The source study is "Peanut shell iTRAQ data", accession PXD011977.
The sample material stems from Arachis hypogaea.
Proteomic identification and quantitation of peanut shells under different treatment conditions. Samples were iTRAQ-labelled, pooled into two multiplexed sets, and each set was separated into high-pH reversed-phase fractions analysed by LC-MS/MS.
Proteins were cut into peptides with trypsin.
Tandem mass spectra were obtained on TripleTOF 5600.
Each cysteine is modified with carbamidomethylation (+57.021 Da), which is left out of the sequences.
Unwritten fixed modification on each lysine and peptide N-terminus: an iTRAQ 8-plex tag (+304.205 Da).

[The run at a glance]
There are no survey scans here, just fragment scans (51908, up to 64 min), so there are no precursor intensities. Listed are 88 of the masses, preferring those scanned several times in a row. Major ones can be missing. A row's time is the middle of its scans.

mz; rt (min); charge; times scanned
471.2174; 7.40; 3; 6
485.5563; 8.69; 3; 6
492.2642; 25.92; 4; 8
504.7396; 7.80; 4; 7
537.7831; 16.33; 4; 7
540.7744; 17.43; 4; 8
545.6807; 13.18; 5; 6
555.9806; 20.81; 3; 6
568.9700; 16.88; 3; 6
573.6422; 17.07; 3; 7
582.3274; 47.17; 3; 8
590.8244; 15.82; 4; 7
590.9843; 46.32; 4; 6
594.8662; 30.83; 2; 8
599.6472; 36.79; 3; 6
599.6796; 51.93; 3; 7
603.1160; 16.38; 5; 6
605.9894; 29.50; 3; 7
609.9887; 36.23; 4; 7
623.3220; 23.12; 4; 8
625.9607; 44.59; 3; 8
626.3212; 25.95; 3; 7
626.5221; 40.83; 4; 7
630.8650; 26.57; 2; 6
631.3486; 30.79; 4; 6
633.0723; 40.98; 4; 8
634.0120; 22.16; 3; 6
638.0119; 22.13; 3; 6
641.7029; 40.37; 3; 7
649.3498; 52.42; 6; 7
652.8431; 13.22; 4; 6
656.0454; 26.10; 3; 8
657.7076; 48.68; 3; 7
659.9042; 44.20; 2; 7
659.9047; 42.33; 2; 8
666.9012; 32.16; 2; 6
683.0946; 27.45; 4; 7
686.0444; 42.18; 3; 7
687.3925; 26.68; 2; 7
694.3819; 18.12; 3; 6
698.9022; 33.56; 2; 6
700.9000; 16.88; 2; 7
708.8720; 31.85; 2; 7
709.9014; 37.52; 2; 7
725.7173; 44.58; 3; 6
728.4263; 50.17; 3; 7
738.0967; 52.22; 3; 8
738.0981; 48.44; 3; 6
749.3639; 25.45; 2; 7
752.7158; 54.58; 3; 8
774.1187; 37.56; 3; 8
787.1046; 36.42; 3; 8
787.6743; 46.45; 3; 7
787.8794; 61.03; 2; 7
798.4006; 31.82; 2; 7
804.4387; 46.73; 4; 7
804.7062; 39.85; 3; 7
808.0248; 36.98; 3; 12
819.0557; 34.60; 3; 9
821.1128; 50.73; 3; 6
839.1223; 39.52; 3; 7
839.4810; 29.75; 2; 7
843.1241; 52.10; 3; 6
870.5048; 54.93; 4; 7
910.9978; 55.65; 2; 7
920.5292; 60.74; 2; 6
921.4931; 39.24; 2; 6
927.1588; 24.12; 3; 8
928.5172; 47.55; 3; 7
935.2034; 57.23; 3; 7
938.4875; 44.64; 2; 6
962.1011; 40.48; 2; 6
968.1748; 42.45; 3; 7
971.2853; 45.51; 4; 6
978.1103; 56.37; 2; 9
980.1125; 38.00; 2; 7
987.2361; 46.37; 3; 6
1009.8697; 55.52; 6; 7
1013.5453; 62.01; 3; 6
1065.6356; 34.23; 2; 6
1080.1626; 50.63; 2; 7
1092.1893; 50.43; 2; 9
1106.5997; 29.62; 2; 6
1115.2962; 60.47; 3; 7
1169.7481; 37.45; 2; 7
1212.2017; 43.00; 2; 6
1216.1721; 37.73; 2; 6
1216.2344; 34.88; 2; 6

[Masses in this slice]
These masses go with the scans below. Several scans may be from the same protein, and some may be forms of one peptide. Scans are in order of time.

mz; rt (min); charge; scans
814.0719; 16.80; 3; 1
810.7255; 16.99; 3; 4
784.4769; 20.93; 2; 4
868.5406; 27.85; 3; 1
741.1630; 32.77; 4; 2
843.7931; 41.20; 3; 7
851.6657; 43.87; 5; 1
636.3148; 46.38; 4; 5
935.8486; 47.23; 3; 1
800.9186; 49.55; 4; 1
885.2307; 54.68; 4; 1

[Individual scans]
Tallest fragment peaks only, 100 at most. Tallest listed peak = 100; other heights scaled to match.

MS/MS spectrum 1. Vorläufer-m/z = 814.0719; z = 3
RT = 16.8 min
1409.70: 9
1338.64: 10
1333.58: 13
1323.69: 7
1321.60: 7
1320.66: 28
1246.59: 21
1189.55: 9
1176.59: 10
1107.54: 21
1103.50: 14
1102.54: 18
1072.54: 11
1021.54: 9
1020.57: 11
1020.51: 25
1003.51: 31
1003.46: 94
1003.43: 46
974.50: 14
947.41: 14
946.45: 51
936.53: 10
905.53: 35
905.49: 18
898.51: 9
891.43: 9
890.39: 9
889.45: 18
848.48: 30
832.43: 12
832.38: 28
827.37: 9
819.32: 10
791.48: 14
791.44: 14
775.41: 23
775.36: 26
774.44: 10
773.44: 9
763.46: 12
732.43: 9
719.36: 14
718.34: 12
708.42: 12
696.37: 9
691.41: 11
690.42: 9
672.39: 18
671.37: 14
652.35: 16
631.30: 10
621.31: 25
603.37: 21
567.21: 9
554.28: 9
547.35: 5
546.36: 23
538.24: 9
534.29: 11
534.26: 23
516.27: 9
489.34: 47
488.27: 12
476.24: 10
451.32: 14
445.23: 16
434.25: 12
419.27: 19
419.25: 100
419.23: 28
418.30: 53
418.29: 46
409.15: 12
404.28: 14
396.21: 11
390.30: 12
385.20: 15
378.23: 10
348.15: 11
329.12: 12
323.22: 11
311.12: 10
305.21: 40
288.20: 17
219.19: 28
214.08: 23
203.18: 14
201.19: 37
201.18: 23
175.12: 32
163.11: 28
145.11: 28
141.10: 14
First choice: TTRVPEWCGCGCRPMLR
Match probability: 30%
Next best: none close
Source protein: Zinc finger GRF-type domain-containing protein (Ahy_B05g074297, A0A444YYG3), if the peptide is right
Marked peaks: {"175.12": "y1 +R", "288.20": "y2 +L", "419.25": "y3 +M", "672.39": "y5 +RP", "832.43": "y6 +C", "889.45": "y7 +G", "445.23": "y7^2", "696.37": "b9^2", "305.21": "cleaved tag"}

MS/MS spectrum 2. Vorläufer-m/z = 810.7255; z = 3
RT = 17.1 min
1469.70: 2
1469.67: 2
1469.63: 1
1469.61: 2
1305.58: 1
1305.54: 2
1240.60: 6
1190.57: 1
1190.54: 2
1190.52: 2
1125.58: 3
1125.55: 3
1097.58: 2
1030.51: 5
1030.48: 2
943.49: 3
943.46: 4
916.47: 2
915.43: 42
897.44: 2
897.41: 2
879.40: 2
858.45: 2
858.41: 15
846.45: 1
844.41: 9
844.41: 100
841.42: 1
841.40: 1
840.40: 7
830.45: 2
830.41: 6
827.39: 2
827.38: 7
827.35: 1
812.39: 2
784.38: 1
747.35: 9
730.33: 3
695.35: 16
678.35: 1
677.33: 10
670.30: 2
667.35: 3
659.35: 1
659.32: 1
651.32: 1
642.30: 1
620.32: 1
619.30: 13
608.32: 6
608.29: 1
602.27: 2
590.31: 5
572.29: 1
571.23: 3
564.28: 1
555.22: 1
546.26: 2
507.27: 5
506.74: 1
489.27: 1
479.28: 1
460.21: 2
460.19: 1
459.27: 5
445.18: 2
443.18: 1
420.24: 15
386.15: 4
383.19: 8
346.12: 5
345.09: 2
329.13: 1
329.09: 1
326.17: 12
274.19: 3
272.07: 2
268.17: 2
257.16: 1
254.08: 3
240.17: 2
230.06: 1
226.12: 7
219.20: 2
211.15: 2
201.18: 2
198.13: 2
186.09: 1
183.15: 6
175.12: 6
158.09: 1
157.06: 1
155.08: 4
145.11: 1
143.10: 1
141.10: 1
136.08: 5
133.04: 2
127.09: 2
First choice: DSTSYGPLDCSVPQCGQVR
Match probability: 99%
Next best: none close
Source protein: Peptidase A1 domain-containing protein (Ahy_A07g033407, A0A445C9G1)
Marked peaks: {"175.12": "y1 +R", "274.19": "y2 +V", "459.27": "y4 +GQ", "619.30": "y5 +C", "747.35": "y6 +Q", "844.41": "y7 +P", "943.49": "y8 +V", "1030.51": "y9 +S", "1190.54": "y10 +C", "1305.58": "y11 +D", "420.24": "b1 +D", "507.27": "b2 +S", "608.32": "b3 +T", "695.35": "b4 +S", "858.41": "b5 +Y", "915.43": "b6 +G", "1125.58": "b8 +PL", "1240.60": "b9 +D", "158.09": "y1-NH3", "257.16": "y2-NH3", "602.27": "y5-NH3", "730.33": "y6-NH3", "827.38": "y7-NH3", "489.27": "b2-H2O", "590.31": "b3-H2O", "677.33": "b4-H2O", "840.40": "b5-H2O", "897.44": "b6-H2O", "1469.67": "b11-H2O", "479.28": "a2", "667.35": "a4", "1097.58": "a8", "155.08": "internal-GP", "186.09": "internal-GQ", "211.15": "internal-PL", "326.17": "internal-PLD", "346.12": "internal-QCG", "383.19": "internal-GPLD", "386.15": "internal-PQC", "445.18": "internal-CGQV", "571.23": "internal-PQCGQ", "670.30": "internal-PQCGQV", "133.04": "C(cam) immonium", "136.08": "Y immonium", "841.40": "b5-H2O+i"}

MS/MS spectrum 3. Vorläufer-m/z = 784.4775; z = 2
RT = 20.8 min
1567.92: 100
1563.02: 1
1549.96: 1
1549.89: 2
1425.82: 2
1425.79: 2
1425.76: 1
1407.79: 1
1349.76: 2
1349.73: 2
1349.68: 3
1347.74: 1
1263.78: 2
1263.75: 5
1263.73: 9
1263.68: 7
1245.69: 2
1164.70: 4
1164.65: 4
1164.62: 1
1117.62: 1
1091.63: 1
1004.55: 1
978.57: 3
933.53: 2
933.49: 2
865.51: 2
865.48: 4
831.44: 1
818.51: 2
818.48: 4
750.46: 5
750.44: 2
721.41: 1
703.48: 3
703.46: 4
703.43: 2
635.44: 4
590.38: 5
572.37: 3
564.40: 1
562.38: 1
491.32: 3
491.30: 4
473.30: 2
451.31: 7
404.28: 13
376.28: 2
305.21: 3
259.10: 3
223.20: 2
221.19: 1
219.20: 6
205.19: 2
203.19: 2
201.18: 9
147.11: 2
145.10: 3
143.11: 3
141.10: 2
First choice: VSVLN(+0.98)DALK
Match probability: 99%
Next best: none close
Source protein: 30S ribosomal protein S8, chloroplastic (Ahy_B09g100076, A0A444XVM3)
Marked peaks: {"451.31": "y1 +K", "564.40": "y2 +L", "635.44": "y3 +A", "750.46": "y4 +D", "865.51": "y5 +N(+0.98)", "978.57": "y6 +L", "1164.70": "y8 +SV", "404.28": "b1 +V", "491.32": "b2 +S", "590.38": "b3 +V", "703.46": "b4 +L", "818.48": "b5 +N(+0.98)", "933.53": "b6 +D", "1004.55": "b7 +A", "473.30": "b2-H2O", "572.37": "b3-H2O", "376.28": "a1", "562.38": "a3", "305.21": "cleaved tag"}

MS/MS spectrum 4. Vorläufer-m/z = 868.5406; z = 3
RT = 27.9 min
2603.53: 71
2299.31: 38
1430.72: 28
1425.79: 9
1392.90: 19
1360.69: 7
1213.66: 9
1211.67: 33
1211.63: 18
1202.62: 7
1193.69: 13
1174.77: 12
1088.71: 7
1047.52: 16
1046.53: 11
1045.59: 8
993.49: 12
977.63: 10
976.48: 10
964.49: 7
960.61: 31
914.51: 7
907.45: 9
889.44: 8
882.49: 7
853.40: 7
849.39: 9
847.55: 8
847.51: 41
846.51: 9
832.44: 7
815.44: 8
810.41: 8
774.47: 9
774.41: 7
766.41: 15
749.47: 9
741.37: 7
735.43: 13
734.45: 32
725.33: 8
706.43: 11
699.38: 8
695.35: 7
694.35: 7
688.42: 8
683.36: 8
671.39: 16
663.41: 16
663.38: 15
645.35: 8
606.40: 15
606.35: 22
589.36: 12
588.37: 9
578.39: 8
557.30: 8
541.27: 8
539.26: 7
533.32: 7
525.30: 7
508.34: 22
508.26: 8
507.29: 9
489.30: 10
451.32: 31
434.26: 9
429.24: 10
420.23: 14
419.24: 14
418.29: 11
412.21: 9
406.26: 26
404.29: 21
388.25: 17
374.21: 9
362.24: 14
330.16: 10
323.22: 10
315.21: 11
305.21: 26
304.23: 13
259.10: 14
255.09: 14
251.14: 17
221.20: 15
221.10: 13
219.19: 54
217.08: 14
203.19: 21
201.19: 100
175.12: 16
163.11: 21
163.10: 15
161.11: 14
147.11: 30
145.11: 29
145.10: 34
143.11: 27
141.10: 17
First choice: TTVGALLKPLNSEYGK
Match probability: 90%
Next best: none close
Source protein: Cytochrome b6 (Ahy_A02g007939, A0A445EDG2)
Marked peaks: {"451.32": "y1 +K", "508.34": "y2 +G", "1211.67": "y8", "406.26": "b1 +T", "734.45": "b5", "847.51": "b6 +L", "960.61": "b7 +L", "1392.90": "b8 +K", "489.30": "b2-H2O", "588.37": "b3-H2O", "578.39": "a3", "305.21": "cleaved tag"}

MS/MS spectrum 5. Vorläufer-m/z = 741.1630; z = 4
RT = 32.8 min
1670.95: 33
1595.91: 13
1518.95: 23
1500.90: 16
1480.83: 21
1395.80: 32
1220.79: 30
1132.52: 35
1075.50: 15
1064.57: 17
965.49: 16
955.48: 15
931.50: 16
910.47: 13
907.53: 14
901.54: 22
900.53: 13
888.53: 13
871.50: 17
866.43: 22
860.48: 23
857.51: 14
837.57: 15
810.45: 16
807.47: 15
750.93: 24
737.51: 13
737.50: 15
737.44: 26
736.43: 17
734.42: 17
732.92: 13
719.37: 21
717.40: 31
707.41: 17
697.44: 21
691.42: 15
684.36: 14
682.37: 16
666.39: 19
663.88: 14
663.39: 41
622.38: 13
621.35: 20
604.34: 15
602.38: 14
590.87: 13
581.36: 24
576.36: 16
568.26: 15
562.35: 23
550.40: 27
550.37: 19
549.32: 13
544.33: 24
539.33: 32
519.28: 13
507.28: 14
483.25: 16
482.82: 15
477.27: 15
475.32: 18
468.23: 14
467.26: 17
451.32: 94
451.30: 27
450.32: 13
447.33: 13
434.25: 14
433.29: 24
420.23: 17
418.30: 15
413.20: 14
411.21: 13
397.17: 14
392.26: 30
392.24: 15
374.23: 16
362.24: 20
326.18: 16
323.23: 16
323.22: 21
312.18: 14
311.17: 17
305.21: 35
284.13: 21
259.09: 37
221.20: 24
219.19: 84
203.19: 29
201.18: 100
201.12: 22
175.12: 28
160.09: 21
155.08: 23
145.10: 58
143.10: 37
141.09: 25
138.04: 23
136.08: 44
First choice: KQVGGTFSSLGAFDTCFVK
Match probability: 99%
Next best: none close
Source protein: Peptidase A1 domain-containing protein (Ahy_A07g033407, A0A445C9G1)
Marked peaks: {"451.32": "y1 +K", "550.40": "y2 +V", "697.44": "y3 +F", "737.51": "b1 +K", "433.29": "b2^2 +Q", "482.82": "b3^2 +V", "707.41": "b8^2", "750.93": "b9^2 +S", "807.47": "b10^2 +L", "1670.95": "b11 +G", "871.50": "b12^2 +A", "581.36": "b6-H2O^2", "1395.80": "b8-H2O", "1595.91": "b10-H2O", "837.57": "a2", "305.21": "cleaved tag"}

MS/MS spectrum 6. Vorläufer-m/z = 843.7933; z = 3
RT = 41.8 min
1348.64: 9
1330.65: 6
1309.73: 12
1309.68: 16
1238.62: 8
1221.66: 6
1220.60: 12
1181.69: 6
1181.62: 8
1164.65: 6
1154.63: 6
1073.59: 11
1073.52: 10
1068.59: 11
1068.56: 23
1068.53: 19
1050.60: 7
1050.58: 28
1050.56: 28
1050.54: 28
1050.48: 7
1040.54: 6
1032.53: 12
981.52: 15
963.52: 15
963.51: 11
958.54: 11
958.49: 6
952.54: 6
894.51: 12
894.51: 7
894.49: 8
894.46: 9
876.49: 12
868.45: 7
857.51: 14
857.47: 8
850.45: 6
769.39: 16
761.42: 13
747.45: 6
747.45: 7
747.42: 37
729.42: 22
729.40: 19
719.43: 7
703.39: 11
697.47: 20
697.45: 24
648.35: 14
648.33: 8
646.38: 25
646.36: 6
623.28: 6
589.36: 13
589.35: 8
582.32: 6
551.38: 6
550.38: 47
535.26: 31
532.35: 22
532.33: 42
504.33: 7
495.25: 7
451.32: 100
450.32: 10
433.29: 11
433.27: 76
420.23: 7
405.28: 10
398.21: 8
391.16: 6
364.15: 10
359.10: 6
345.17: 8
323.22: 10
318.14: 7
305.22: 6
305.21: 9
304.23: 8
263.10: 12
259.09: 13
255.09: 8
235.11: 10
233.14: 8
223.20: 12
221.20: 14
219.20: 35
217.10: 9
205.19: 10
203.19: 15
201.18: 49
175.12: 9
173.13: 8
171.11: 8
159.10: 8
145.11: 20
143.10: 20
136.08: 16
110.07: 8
First choice: QVGGTFSSLGAFDTCFVK
Match probability: 99%
Next best: none close
Source protein: Peptidase A1 domain-containing protein (Ahy_A07g033407, A0A445C9G1)
Marked peaks: {"451.32": "y1 +K", "550.38": "y2 +V", "697.45": "y3 +F", "857.47": "y4 +C", "958.54": "y5 +T", "1220.60": "y7 +FD", "433.27": "b1 +Q", "532.33": "b2 +V", "589.36": "b3 +G", "646.38": "b4 +G", "747.42": "b5 +T", "894.49": "b6 +F", "981.52": "b7 +S", "1068.56": "b8 +S", "1181.62": "b9 +L", "1309.68": "b11 +GA", "1330.65": "y9-H2O", "1040.54": "y17-NH3^2", "729.42": "b5-H2O", "876.49": "b6-H2O", "963.52": "b7-H2O", "1050.56": "b8-H2O", "1221.66": "b10-NH3", "405.28": "a1", "719.43": "a5", "391.16": "internal-GAFD", "305.21": "cleaved tag"}

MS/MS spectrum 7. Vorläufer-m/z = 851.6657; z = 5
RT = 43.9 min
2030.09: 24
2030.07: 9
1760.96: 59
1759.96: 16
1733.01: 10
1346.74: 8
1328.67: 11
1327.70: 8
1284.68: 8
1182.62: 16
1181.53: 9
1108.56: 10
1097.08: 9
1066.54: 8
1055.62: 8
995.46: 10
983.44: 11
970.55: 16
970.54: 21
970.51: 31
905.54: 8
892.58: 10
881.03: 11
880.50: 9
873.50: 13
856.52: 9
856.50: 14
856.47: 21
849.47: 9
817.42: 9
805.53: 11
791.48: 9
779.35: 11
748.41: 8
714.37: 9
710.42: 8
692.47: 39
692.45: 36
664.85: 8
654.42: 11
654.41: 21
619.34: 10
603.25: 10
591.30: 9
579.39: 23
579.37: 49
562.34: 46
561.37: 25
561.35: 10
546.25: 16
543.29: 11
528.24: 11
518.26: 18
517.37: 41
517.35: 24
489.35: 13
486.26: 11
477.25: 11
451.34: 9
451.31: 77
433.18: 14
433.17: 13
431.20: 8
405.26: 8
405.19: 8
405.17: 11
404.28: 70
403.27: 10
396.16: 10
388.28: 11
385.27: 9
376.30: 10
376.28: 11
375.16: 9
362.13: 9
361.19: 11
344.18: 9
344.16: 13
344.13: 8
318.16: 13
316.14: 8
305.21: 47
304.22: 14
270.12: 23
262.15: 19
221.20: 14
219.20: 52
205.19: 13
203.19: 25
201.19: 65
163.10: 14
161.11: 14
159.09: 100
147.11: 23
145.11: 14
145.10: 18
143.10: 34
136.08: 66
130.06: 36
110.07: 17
First choice: VIHSDNPNFKPGDYISGFTGWEEYSLIQK
Match probability: 99%
Next best: none close
Source protein: Enoyl reductase (ER) domain-containing protein (Ahy_A04g017086, A0A445D9V6)
Marked peaks: {"451.31": "y1 +K", "579.37": "y2 +Q", "692.47": "y3 +I", "403.27": "y4^2 +L", "892.58": "y5 +S", "404.28": "b1 +V", "517.37": "b2 +I", "654.42": "b3 +H", "856.47": "b5 +SD", "970.54": "b6 +N", "591.30": "b8^2 +PN", "1328.67": "b9 +F", "664.85": "b9^2", "1760.96": "b10 +K", "2030.09": "b13 +PGD", "1097.08": "b14^2 +Y", "817.42": "b17^3 +ISG", "561.37": "y2-H2O", "477.25": "b6-NH3^2", "110.07": "H immonium", "136.08": "Y immonium", "159.09": "W immonium", "305.21": "cleaved tag"}

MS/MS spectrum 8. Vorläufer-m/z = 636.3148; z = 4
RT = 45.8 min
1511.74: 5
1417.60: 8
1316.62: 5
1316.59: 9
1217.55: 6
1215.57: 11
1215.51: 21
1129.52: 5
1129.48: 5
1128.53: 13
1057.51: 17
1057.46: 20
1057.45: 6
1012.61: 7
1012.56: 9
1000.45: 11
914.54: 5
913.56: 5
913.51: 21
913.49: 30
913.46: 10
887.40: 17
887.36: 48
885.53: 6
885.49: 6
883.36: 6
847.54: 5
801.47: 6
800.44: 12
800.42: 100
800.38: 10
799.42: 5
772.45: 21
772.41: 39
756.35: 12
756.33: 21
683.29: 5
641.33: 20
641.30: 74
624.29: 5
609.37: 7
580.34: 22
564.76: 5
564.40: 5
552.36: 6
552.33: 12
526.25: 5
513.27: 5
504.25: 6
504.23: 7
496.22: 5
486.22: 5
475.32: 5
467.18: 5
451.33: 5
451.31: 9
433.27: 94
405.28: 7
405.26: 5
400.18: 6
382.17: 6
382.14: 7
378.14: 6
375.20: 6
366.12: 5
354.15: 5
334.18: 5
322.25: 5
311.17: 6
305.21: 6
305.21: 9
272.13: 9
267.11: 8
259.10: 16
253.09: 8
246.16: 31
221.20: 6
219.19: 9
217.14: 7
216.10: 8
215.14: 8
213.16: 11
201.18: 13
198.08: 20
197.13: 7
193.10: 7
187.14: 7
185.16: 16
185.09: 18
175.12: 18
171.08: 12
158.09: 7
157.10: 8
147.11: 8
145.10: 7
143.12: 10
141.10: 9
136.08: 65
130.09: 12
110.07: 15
First choice: QFGYIVLTTSAGIMDHEEAR
Match probability: 99%
Next best: none close
Source protein: 30S ribosomal protein S8, chloroplastic (Ahy_B09g100076, A0A444XVM3)
Marked peaks: {"175.12": "y1 +R", "246.16": "y2 +A", "375.20": "y3 +E", "504.23": "y4 +E", "641.30": "y5 +H", "756.33": "y6 +D", "887.36": "y7 +M", "1000.45": "y8 +I", "1057.46": "y9 +G", "1128.53": "y10 +A", "564.76": "y10^2", "1316.59": "y12 +TS", "433.27": "b1 +Q", "580.34": "b2 +F", "800.42": "b4 +GY", "913.51": "b5 +I", "158.09": "y1-NH3", "486.22": "y4-H2O", "624.29": "y5-NH3", "405.28": "a1", "609.37": "a3", "185.16": "internal-IV-CO", "187.14": "internal-LT-CO", "213.16": "internal-IV", "215.14": "internal-LT", "253.09": "internal-DH", "267.11": "internal-HE", "334.18": "internal-GYI", "382.14": "internal-DHE", "110.07": "H immonium", "136.08": "Y immonium", "305.21": "cleaved tag"}

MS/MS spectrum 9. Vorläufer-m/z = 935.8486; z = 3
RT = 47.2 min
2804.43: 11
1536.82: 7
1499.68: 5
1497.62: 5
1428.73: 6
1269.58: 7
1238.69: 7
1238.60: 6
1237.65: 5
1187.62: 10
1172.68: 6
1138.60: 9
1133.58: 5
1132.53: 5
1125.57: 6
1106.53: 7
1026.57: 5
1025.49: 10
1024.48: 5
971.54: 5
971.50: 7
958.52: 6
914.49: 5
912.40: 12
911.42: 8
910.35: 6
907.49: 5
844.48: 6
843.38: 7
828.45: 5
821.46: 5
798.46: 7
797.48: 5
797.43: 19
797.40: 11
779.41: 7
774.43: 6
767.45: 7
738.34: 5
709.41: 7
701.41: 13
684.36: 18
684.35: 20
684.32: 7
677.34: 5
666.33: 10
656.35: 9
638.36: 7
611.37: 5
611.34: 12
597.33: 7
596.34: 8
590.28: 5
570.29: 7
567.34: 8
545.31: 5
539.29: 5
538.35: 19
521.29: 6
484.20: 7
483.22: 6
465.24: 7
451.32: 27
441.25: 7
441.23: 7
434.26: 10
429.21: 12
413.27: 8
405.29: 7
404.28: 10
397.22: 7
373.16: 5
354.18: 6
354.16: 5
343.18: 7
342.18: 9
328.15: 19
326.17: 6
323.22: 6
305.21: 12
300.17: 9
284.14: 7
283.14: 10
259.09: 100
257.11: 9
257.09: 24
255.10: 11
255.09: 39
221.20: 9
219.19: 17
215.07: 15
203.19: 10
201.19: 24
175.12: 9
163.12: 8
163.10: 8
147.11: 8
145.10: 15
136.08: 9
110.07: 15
First choice: ESYIPPFVPGQALEGFGVCK selected as M+2
Match probability: 95%
Next best: none close
Source protein: Enoyl reductase (ER) domain-containing protein (Ahy_A04g017086, A0A445D9V6)
Marked peaks: {"451.32": "y1 +K", "611.34": "y2 +C", "767.45": "y4 +GV", "971.54": "y6 +GF", "434.26": "b1 +E", "521.29": "b2 +S", "684.35": "b3 +Y", "797.43": "b4 +I", "1138.60": "b7 +PPF", "1237.65": "b8 +V", "1133.58": "y18-NH3^2", "666.33": "b3-H2O", "779.41": "b4-H2O", "656.35": "a3", "136.08": "Y immonium"}

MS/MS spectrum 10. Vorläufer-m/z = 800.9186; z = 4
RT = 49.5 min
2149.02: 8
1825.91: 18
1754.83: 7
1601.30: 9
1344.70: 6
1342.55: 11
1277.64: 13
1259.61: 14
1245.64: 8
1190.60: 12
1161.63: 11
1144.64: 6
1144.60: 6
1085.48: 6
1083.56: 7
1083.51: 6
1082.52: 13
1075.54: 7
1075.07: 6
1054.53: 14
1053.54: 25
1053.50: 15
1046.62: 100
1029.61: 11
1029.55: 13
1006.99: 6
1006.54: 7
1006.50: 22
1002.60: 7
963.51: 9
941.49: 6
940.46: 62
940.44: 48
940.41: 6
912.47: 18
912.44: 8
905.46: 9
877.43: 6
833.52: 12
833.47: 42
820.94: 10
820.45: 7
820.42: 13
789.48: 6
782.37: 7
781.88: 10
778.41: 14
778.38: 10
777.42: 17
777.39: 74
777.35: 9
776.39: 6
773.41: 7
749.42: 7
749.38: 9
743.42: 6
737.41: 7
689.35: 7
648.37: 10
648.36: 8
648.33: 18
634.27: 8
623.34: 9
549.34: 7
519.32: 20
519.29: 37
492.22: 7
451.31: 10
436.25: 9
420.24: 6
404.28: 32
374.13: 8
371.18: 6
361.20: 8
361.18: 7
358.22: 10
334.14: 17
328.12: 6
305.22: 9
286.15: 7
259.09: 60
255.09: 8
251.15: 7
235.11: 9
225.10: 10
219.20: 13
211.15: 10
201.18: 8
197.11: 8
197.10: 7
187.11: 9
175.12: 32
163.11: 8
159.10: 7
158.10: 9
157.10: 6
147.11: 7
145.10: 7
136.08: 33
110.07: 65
First choice: VDEEYIHSVADFMVTNGRPLFTTVR
Match probability: 99%
Next best: none close
Source protein: Benzyl alcohol O-benzoyltransferase (Ahy_A09g044343, A0A445BJY0)
Marked peaks: {"175.12": "y1 +R", "623.34": "y5", "833.47": "y7 +PL", "1046.62": "y9 +GR", "404.28": "b1 +V", "519.32": "b2 +D", "648.36": "b3 +E", "777.39": "b4 +E", "940.46": "b5 +Y", "1053.54": "b6 +I", "1190.60": "b7 +H", "1277.64": "b8 +S", "781.88": "b11^2 +VAD", "737.41": "y13-H2O^2", "1259.61": "b8-H2O", "912.47": "a5", "334.14": "internal-ADF", "358.22": "internal-PLF", "110.07": "H immonium", "136.08": "Y immonium"}

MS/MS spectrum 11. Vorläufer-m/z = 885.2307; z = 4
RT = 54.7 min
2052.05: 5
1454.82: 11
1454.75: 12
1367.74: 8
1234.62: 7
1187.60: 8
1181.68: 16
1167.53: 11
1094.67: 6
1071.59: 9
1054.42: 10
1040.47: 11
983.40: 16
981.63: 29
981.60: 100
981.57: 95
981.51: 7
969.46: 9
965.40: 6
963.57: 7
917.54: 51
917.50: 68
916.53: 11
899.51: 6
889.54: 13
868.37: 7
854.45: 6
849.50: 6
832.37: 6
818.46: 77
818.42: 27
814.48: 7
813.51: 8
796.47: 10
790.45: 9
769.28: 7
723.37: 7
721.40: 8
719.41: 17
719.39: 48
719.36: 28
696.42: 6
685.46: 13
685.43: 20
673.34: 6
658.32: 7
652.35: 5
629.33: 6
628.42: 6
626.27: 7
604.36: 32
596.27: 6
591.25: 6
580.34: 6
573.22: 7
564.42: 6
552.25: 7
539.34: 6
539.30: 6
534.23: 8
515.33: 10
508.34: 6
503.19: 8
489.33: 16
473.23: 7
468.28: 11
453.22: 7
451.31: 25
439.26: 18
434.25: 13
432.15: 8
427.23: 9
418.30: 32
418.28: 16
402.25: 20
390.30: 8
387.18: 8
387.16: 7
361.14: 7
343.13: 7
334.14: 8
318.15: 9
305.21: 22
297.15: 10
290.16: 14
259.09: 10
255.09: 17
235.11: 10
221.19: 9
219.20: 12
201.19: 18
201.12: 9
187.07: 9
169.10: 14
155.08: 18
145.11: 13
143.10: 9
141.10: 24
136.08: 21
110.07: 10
First choice: LAN(+0.98)DVVPGYSFGCVNAISGESIPAQGLLGLGR selected as M+1
Match probability: 90%
Next best: none close
Source protein: a variant or close relative of Peptidase A1 domain-containing protein (Ahy_A07g033407, A0A445C9G1)
Marked peaks: {"402.25": "y4", "515.33": "y5 +L", "628.42": "y6 +L", "685.43": "y7 +G", "813.51": "y8 +Q", "981.60": "y10 +PA", "1094.67": "y11 +I", "1181.68": "y12 +S", "1454.82": "y15 +SGE", "418.30": "b1 +L", "489.33": "b2 +A", "604.36": "b3 +N(+0.98)", "719.39": "b4 +D", "818.46": "b5 +V", "917.54": "b6 +V", "1071.59": "b8 +PG", "796.47": "y8-NH3", "434.25": "y9-NH3^2", "917.50": "y19-H2O^2", "2052.05": "y21-NH3", "899.51": "b6-H2O", "390.30": "a1", "889.54": "a6", "318.15": "internal-PGY", "552.25": "internal-PGYSF", "136.08": "Y immonium", "305.21": "cleaved tag"}

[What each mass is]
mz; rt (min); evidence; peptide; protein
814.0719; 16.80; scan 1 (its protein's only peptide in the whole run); TTRVPEWCGCGCRPMLR (only a guess); Zinc finger GRF-type domain-containing protein (A0A444YYG3), if the peptide is right (rests on one peptide)
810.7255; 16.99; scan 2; DSTSYGPLDCSVPQCGQVR; Peptidase A1 domain-containing protein (A0A445C9G1)
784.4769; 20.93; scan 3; VSVLN(+0.98)DALK; 30S ribosomal protein S8, chloroplastic (A0A444XVM3)
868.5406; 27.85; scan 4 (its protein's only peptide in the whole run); TTVGALLKPLNSEYGK; Cytochrome b6 (A0A445EDG2) (rests on one peptide)
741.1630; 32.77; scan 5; KQVGGTFSSLGAFDTCFVK; Peptidase A1 domain-containing protein (A0A445C9G1)
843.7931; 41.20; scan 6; QVGGTFSSLGAFDTCFVK; Peptidase A1 domain-containing protein (A0A445C9G1)
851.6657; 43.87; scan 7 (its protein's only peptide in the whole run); VIHSDNPNFKPGDYISGFTGWEEYSLIQK; Enoyl reductase (ER) domain-containing protein (A0A445D9V6) (rests on one peptide)
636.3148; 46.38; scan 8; QFGYIVLTTSAGIMDHEEAR; 30S ribosomal protein S8, chloroplastic (A0A444XVM3)
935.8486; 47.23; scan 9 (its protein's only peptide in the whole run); ESYIPPFVPGQALEGFGVCK selected as M+2; Enoyl reductase (ER) domain-containing protein (A0A445D9V6) (rests on one peptide)
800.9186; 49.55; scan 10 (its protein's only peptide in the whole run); VDEEYIHSVADFMVTNGRPLFTTVR; Benzyl alcohol O-benzoyltransferase (A0A445BJY0) (rests on one peptide)
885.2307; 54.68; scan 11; LAN(+0.98)DVVPGYSFGCVNAISGESIPAQGLLGLGR selected as M+1; a variant or close relative of Peptidase A1 domain-containing protein (A0A445C9G1)

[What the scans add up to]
- Scans 2, 5, 6 and 11: 4 peptides of Peptidase A1 domain-containing protein (Ahy_A07g033407, A0A445C9G1) or of its close relatives.
- Scans 3 and 8: 2 peptides of 30S ribosomal protein S8, chloroplastic (Ahy_B09g100076, A0A444XVM3). These scans cover residues 65-73 and 159-178 of its 191 residues.
- Scans 7 and 9: 2 peptides of Enoyl reductase (ER) domain-containing protein (Ahy_A04g017086, A0A445D9V6). These scans cover residues 70-118 of its 349 residues.